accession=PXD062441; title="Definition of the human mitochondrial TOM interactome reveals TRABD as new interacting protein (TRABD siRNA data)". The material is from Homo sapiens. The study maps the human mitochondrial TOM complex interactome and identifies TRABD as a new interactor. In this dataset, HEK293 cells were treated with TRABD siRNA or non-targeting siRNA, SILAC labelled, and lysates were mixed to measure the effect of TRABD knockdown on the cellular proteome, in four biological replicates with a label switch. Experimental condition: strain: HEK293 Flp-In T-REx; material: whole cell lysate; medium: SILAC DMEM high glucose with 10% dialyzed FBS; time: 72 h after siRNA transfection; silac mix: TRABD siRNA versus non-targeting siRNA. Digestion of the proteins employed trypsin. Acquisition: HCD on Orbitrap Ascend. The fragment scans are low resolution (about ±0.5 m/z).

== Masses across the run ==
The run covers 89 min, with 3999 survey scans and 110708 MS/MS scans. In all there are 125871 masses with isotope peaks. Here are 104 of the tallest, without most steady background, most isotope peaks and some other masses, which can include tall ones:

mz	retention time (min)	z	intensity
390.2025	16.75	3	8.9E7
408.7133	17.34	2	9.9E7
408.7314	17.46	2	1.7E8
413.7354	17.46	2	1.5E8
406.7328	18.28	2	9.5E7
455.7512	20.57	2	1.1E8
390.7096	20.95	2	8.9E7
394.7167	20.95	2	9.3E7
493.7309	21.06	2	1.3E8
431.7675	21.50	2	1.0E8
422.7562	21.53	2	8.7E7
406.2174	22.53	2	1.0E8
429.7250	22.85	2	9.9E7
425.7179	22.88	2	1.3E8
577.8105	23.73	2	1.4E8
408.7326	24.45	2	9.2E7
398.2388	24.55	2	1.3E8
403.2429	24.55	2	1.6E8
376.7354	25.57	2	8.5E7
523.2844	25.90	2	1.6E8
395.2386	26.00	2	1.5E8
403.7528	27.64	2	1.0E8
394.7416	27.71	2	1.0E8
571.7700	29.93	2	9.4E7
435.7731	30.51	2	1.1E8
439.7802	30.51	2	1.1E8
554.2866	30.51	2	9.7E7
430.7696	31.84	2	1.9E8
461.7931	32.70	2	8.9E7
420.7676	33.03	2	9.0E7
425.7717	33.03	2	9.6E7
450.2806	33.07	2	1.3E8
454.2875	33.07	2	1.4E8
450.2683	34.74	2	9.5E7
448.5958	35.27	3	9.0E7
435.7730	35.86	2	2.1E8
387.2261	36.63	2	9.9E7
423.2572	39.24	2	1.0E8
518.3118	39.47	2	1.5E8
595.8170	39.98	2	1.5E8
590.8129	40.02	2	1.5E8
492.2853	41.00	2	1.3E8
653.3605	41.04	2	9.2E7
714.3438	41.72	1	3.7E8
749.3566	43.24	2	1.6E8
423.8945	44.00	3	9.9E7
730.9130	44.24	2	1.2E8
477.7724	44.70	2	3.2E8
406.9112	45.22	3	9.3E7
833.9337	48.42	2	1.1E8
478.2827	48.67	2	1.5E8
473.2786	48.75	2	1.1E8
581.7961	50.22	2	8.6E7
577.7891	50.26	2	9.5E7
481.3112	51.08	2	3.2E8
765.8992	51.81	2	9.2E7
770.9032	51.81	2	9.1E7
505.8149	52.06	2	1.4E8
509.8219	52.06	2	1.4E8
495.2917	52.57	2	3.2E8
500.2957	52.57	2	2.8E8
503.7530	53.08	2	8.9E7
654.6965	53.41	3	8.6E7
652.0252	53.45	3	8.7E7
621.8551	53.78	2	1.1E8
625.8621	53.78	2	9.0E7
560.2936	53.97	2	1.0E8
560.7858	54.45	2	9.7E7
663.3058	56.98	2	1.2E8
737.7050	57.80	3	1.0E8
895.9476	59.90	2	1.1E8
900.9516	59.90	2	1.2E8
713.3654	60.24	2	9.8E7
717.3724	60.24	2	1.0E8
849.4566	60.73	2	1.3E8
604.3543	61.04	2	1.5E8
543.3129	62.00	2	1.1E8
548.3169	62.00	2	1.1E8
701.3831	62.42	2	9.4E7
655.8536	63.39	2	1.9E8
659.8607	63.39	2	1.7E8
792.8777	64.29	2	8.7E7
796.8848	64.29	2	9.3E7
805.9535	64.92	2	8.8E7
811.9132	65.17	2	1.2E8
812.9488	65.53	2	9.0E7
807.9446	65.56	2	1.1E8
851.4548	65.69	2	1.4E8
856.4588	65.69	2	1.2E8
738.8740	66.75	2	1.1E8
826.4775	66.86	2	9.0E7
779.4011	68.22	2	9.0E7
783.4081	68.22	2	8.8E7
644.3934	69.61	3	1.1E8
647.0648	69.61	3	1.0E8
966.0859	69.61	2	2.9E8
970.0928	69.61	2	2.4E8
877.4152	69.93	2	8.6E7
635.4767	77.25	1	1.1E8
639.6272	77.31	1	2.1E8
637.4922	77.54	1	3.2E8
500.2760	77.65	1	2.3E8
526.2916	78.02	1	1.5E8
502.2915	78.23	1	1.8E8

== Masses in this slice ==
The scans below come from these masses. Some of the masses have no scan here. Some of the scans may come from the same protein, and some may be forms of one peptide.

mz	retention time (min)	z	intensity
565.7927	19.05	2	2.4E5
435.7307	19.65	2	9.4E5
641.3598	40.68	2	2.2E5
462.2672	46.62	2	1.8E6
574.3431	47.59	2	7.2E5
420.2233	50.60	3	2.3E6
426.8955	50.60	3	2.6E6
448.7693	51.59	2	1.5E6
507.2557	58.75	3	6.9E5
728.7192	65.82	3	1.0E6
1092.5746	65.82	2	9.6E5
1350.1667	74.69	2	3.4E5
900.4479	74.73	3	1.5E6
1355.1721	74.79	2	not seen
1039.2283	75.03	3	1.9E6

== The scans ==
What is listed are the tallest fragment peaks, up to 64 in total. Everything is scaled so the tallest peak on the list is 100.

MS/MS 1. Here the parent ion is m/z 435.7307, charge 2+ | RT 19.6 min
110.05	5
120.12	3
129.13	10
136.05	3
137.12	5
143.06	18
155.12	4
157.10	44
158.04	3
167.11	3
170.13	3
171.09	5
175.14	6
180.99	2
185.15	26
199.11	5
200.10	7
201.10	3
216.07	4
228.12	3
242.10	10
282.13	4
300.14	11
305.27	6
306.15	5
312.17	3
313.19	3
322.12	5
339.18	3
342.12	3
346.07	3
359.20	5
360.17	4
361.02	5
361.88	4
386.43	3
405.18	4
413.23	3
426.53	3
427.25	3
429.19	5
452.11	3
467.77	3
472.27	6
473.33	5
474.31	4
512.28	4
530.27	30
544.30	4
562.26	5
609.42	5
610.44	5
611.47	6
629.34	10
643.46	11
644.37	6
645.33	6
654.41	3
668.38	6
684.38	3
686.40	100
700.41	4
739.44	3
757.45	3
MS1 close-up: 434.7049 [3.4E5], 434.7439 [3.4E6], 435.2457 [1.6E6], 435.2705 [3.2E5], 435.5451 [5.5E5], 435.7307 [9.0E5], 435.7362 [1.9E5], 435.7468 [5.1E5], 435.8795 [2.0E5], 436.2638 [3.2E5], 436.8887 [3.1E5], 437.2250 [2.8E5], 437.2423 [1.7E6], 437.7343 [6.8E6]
Fragment ions:
300.14,y2
429.19,y3
530.27,y4
629.34,y5
686.40,y6
242.10,b3
282.13,y2-H2O
512.28,y4-H2O
157.10,a2
185.15,y1 or b2
Interpretation: ALGVTEDR(+10)
Confidence: 99%
Competing matches: none

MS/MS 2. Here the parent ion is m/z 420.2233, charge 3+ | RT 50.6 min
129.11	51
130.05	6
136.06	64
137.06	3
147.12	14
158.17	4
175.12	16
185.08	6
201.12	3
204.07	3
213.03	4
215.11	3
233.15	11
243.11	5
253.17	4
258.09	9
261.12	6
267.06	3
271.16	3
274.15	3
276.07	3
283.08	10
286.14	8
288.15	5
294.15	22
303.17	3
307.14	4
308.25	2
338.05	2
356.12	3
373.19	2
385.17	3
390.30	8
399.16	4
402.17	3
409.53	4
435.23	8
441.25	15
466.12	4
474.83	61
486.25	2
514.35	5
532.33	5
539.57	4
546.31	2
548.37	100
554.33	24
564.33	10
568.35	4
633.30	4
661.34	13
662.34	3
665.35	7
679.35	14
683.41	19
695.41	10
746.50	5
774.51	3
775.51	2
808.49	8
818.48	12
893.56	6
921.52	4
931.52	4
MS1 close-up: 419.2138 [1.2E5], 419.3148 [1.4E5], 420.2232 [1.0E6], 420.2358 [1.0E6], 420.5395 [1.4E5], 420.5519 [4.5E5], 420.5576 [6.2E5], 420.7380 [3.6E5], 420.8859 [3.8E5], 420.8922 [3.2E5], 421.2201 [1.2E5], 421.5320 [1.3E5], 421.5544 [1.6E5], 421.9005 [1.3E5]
Fragment ions:
175.12,y1
288.15,y2
435.23,y3
564.33,y4
679.35,y5
474.83,y7++
548.37,y8++
695.41,b5
486.25,b7++
271.16,y2-NH3
546.31,y4-H2O
661.34,y5-H2O
818.48,y6-NH3
931.52,y7-NH3
294.15,b2-NH3
283.08,a2 or y4++
136.06,immonium Y
Interpretation: YFIRDEFLR
Confidence: 99%
Competing matches: none

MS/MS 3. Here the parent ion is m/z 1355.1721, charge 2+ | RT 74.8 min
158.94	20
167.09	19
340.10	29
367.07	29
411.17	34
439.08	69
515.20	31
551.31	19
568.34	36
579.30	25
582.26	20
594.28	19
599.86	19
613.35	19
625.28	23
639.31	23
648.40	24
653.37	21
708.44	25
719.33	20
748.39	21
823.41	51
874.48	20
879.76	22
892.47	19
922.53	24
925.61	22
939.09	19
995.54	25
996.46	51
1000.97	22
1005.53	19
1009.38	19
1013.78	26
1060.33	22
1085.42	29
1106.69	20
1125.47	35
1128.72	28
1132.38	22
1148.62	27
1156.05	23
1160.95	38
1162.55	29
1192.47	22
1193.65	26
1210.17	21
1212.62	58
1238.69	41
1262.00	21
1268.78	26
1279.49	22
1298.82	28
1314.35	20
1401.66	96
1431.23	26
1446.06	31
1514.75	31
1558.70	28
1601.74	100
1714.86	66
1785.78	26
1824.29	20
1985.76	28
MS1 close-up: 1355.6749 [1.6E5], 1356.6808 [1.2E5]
Fragment ions:
648.40,y6
719.33,y7
996.46,y9
1125.47,y10
1238.69,y11
1401.66,y12
1514.75,y13
1601.74,y14
1714.86,y15
1785.78,y16
1212.62,y24++
625.28,b8
995.54,b12
167.09,y1-H2O
Interpretation: SVVPGGGAVEAALSIYLENYATSMGSR(+10)
Confidence: 98%
Competing matches: none

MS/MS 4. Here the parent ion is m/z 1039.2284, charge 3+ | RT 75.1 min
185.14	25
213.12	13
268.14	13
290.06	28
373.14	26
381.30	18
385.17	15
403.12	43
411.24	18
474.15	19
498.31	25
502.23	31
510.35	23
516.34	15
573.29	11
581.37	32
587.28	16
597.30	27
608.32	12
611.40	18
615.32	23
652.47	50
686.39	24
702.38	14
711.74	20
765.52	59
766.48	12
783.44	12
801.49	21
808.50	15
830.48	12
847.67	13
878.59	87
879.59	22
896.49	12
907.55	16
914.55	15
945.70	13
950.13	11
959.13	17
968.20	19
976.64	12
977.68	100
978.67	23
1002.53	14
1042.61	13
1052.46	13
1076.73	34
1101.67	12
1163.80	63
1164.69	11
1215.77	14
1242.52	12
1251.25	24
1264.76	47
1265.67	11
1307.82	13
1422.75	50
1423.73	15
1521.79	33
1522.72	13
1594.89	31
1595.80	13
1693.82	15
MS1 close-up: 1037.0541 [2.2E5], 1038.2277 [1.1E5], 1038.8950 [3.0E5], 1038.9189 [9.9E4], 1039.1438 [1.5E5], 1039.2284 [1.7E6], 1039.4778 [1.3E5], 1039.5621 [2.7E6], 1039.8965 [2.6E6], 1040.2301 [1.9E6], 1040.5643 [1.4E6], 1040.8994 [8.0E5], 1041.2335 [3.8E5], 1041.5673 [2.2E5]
Fragment ions:
268.14,y2
381.30,y3
510.35,y4
581.37,y5
652.47,y6
765.52,y7
878.59,y8
977.68,y9
1076.73,y10
1163.80,y11
1264.76,y12
1594.89,y16
1101.67,y21++
1215.77,y23++
1251.25,y24++
1307.82,y25++
213.12,b2
373.14,b3
502.23,b4
615.32,b5
686.39,b6
801.49,b7
914.55,b8
1042.61,b9
1422.75,b12
1521.79,b13
1693.82,b15
597.30,b5-H2O
783.44,b7-H2O
896.49,b8-H2O
185.14,a2
711.74,b12++ or y14++
847.67,y17++ or b15++
766.48,y7 M+1
879.59,y8 M+1
978.67,y9 M+1
1164.69,y11 M+1
1265.67,y12 M+1
1423.73,b12 M+1
1522.72,b13 M+1
1595.80,y16 M+1
Interpretation: VLC(cam)ELADLQDK(+8)EVGDGTTSVVIIAAELLK(+8)
Confidence: 99%
Competing matches: none

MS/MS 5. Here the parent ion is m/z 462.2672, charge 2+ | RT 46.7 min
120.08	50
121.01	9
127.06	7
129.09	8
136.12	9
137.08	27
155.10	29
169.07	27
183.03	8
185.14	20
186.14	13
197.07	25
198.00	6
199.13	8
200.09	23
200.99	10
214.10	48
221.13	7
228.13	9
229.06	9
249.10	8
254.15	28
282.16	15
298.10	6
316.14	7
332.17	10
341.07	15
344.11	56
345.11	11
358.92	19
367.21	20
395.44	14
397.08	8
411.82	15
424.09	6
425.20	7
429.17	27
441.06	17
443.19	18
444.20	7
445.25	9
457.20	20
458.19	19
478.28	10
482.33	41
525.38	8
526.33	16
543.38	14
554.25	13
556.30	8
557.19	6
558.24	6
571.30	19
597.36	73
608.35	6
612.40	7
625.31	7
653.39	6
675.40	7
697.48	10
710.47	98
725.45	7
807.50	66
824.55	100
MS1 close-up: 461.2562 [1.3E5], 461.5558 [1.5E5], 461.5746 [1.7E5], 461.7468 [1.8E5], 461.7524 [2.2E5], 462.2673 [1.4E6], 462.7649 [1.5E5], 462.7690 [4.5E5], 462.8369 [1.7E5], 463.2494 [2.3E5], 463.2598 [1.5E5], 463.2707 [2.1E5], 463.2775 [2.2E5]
Fragment ions:
155.10,y1
254.15,y2
367.21,y3
482.33,y4
597.36,y5
710.47,y6
824.55,y7
214.10,b2
137.08,y1-H2O
197.07,b2-NH3
424.09,b4-H2O
425.20,b4-NH3
653.39,b6-NH3
Interpretation: VNIDDLVK(+8)
Confidence: 99%
Competing matches: none

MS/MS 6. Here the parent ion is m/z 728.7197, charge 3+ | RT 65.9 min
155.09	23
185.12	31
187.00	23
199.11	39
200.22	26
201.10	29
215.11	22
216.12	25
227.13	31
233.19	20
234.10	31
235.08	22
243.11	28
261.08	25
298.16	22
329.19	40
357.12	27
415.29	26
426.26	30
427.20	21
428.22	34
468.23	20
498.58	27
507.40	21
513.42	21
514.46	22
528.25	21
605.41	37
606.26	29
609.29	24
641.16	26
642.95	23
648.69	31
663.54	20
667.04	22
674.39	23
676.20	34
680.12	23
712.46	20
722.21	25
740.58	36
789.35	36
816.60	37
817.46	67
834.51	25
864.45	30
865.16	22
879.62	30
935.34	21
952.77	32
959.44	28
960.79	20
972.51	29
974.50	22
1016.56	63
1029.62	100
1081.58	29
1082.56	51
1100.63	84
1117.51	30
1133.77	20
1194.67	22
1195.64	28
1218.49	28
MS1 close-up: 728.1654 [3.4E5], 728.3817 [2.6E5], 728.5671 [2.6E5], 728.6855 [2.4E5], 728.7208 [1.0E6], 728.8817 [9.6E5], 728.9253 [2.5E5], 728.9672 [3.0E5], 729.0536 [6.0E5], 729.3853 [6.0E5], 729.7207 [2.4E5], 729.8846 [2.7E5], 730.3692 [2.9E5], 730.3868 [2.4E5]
Fragment ions:
155.09,y1
428.22,y3
674.39,y5
789.35,y6
959.44,y8
1016.56,y9
1117.51,y10
1218.49,y11
865.16,y16++
227.13,b2
298.16,b3
740.58,b8
199.11,a2
712.46,a8
Interpretation: ILATGANVILTTGGIDDMC(cam)LK(+8)
Confidence: 99%
Competing matches: none

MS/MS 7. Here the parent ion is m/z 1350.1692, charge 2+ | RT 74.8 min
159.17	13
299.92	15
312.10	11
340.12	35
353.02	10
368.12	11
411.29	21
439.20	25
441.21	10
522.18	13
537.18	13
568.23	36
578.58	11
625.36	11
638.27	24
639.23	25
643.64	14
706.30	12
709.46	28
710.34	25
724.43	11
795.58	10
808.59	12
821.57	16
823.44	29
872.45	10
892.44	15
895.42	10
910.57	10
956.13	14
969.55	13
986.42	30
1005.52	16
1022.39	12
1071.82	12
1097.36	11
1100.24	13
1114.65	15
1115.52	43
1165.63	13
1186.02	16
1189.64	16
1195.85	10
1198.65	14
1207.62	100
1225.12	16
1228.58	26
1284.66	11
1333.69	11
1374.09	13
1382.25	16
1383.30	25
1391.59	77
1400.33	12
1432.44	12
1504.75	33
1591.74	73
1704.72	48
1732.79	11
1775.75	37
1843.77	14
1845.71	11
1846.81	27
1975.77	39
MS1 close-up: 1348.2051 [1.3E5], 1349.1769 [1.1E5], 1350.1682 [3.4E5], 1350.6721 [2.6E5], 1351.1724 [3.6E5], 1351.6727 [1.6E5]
Against scan 3, this peptide measures about 10.01 Da lighter. The peaks in common include that scan's b8. Shifted by that mass: scan 3's y6 to 638.27, y7 to 709.46, y9 to 986.42, y10 to 1115.52, y11 to 1228.58.
Fragment ions:
537.18,y5
638.27,y6
709.46,y7
872.45,y8
986.42,y9
1115.52,y10
1228.58,y11
1391.59,y12
1504.75,y13
1591.74,y14
1704.72,y15
1775.75,y16
1846.81,y17
1975.77,y18
1207.62,y24++
625.36,b8
724.43,b9
1195.85,b14
1097.36,y10-H2O
706.30,b9-H2O
159.17,a2
Interpretation: SVVPGGGAVEAALSIYLENYATSMGSR
Confidence: 99%
Competing matches: none

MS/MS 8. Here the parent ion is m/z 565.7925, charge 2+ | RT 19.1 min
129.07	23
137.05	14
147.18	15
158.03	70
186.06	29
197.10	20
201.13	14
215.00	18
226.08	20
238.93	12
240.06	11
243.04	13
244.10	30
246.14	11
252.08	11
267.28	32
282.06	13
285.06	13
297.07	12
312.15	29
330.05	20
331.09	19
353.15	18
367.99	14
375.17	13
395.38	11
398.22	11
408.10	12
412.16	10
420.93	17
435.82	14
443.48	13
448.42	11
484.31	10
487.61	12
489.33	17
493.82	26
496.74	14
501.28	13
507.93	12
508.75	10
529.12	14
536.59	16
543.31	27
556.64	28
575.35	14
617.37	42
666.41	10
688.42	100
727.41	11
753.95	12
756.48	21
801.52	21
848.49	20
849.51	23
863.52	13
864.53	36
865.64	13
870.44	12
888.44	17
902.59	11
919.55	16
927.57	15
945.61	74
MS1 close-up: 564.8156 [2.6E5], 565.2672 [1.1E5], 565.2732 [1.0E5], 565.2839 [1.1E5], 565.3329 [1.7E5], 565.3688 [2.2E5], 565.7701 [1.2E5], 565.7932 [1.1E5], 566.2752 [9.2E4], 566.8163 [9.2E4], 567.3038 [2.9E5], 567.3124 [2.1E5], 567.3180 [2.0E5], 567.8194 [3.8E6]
Fragment ions:
147.18,y1
244.10,y2
489.33,y5
617.37,y7
688.42,y8
801.52,y9
888.44,y10
945.61,y11
186.06,b2
243.04,b3
330.05,b4
129.07,y1-H2O
312.15,b4-H2O
158.03,a2
215.00,a3
226.08,y2-H2O or b3-NH3
543.31,y6-NH3 or a7
Interpretation: (cam)-GAGSIAGASASPK
Confidence: 85%
Competing matches: none

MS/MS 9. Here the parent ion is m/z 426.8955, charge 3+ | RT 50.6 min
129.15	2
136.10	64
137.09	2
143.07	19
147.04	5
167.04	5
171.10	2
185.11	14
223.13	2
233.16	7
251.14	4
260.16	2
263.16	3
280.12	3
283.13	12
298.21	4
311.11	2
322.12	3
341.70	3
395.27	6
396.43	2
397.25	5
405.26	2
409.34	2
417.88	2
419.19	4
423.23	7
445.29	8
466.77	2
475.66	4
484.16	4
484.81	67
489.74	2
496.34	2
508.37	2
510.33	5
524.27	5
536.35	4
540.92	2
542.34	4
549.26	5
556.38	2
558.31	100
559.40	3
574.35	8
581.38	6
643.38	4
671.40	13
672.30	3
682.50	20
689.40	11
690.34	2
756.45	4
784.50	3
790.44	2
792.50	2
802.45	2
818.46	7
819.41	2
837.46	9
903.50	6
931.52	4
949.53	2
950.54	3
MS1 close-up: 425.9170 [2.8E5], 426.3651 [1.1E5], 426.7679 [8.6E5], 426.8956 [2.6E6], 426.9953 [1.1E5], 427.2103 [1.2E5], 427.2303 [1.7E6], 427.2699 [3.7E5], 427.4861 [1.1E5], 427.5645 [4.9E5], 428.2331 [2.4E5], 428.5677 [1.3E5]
Fragment ions:
185.11,y1
298.21,y2
445.29,y3
574.35,y4
689.40,y5
484.81,y7++
558.31,y8++
417.88,b6++
671.40,y5-H2O
837.46,y6-H2O
283.13,a2
136.10,immonium Y
672.30,y5-H2O M+1
690.34,y5 M+1
Interpretation: YFIR(+10)DEFLR(+10)
Confidence: 99%
Competing matches: none

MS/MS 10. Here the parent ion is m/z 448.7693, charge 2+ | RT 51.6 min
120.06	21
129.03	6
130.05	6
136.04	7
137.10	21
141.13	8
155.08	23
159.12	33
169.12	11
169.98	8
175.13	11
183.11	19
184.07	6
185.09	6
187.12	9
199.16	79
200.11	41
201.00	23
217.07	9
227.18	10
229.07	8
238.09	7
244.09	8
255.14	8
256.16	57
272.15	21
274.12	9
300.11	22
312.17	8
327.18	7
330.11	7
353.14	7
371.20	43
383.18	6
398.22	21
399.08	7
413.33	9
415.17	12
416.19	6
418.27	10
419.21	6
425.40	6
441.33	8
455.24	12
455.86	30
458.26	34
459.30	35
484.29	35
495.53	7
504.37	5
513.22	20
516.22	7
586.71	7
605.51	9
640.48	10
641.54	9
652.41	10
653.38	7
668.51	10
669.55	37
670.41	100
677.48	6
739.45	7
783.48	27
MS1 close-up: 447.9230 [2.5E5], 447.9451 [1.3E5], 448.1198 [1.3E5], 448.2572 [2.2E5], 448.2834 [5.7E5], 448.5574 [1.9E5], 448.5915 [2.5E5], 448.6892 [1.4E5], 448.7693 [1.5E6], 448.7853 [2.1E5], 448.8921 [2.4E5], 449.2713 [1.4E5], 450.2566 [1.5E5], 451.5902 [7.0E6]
Fragment ions:
155.08,y1
256.16,y2
371.20,y3
484.29,y4
670.41,y5
783.48,y6
227.18,b2
413.33,b3
137.10,y1-H2O
238.09,y2-H2O
353.14,y3-H2O
199.16,a2
159.12,immonium W
Interpretation: LLWIDTK(+8)
Confidence: 99%
Competing matches: none

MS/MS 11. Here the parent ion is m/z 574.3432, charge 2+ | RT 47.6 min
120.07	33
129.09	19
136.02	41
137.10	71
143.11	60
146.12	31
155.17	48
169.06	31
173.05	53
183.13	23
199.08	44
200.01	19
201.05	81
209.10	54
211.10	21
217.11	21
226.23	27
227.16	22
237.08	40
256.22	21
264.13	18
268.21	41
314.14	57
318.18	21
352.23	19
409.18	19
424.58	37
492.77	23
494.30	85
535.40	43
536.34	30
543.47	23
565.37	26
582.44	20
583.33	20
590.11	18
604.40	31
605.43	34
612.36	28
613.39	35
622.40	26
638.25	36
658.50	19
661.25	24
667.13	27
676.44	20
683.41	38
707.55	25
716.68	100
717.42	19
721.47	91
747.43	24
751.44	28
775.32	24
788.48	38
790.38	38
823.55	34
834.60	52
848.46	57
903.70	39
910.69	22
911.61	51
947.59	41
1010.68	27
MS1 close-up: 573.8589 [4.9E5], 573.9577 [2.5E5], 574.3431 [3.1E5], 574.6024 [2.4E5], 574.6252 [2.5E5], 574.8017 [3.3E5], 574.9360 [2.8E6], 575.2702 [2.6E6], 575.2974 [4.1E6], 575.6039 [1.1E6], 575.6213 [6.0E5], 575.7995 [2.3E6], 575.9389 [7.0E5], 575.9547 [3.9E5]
Fragment ions:
155.17,y1
268.21,y2
494.30,y4
622.40,y5
721.47,y6
834.60,y7
947.59,y8
201.05,b2
314.14,b3
751.44,b7
137.10,y1-H2O
352.23,y6-H2O++
183.13,b2-H2O
409.18,b4-H2O
173.05,a2
565.37,precursor-H2O++
Interpretation: AELIVQPELK(+8)
Confidence: 99%
Competing matches: none

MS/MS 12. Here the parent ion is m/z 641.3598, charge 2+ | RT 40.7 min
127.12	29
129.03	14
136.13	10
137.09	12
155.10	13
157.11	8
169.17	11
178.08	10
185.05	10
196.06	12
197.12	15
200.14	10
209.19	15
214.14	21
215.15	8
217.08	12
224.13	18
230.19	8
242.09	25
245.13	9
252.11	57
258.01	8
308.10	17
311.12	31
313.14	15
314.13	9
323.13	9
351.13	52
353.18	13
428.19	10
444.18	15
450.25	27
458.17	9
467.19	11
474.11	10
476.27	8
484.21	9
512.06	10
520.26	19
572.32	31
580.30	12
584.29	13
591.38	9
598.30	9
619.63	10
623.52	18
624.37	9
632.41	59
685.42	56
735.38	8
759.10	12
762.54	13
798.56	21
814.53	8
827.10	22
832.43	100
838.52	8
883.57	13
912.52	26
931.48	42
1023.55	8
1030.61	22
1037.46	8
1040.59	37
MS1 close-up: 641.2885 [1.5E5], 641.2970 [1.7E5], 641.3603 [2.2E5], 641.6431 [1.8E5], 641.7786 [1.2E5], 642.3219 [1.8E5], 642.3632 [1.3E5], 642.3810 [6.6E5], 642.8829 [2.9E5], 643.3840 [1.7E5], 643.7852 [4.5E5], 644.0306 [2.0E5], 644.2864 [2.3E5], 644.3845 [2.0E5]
Fragment ions:
185.05,y1
444.18,y4
572.32,y5
685.42,y6
798.56,y7
912.52,y8
1040.59,y9
242.09,b2
484.21,b4
838.52,b7
1023.55,y9-NH3
224.13,b2-H2O
353.18,b3-NH3
467.19,b4-NH3
580.30,b5-NH3
214.14,a2
632.41,precursor-H2O++
Interpretation: QLQNIIQATSR(+10)
Confidence: 99%
Competing matches: none

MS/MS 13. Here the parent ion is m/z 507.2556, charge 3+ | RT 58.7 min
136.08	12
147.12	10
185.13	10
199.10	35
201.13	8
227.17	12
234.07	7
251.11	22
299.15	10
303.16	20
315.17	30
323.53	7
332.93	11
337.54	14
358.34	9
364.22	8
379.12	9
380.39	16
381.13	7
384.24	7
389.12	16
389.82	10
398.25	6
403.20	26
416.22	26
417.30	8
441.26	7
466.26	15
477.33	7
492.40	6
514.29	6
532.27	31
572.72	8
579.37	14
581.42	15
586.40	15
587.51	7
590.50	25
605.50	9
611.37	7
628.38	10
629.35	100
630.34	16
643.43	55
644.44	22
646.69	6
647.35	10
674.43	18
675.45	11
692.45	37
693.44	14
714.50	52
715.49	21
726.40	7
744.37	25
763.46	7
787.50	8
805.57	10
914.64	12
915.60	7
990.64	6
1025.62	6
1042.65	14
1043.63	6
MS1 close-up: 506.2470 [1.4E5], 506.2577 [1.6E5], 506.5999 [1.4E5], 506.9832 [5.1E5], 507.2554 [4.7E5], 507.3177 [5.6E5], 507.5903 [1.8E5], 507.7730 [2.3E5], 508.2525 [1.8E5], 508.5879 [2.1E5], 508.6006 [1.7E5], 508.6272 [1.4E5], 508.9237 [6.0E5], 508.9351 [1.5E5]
Fragment ions:
185.13,y1
403.20,y3
532.27,y4
629.35,y5
315.17,y5++
389.12,y6++
466.26,b4
581.42,b5
744.37,b6
514.29,y4-H2O
611.37,y5-H2O
726.40,b6-H2O
136.08,immonium Y
630.34,y5 M+1
Interpretation: SK(+8)IEDYFPEFAR(+10)
Confidence: 99%
Competing matches: none

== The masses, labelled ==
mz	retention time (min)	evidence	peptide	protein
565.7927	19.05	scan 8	(cam)-GAGSIAGASASPK	DSP
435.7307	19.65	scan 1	ALGVTEDR(+10)	LETM1
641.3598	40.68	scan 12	QLQNIIQATSR(+10)	DSP
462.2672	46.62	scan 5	VNIDDLVK(+8)	LETM1
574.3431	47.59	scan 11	AELIVQPELK(+8)	DSP
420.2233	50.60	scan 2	YFIRDEFLR	GNAS
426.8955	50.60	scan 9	YFIR(+10)DEFLR(+10)	GNAS
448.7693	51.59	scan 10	LLWIDTK(+8)	LETM1
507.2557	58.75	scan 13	SK(+8)IEDYFPEFAR(+10)	GNAS
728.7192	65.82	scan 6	ILATGANVILTTGGIDDMC(cam)LK(+8)	TCP1
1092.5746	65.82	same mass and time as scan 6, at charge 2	ILATGANVILTTGGIDDMC(cam)LK(+8)	TCP1
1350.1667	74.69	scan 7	SVVPGGGAVEAALSIYLENYATSMGSR	TCP1
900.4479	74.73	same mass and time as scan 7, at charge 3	SVVPGGGAVEAALSIYLENYATSMGSR	TCP1
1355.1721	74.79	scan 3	SVVPGGGAVEAALSIYLENYATSMGSR(+10)	TCP1
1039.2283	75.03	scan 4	VLC(cam)ELADLQDK(+8)EVGDGTTSVVIIAAELLK(+8)	TCP1

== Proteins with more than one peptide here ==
- Scans 1, 5 and 10: 3 peptides of Mitochondrial proton/calcium exchanger protein (LETM1, O95202). These scans cover residues 170-176, 386-393 and 683-690 of its 739 residues.
- Scans 2, 9 and 13: 2 peptides of Guanine nucleotide-binding protein G(s) subunit alpha isoforms XLas (GNAS, Q5JWF2). These scans cover residues 949-960 and 982-990 of its 1037 residues.
- Scans 3, 4, 6 and 7: 3 peptides of T-complex protein 1 subunit alpha (TCP1, P17987). These scans cover residues 74-102, 278-298 and 407-433 of its 556 residues.
- Scans 8, 11 and 12: 3 peptides of Desmoplakin (DSP, P15924). These scans cover residues 85-94, 271-281 and 2014-2026 of its 2871 residues.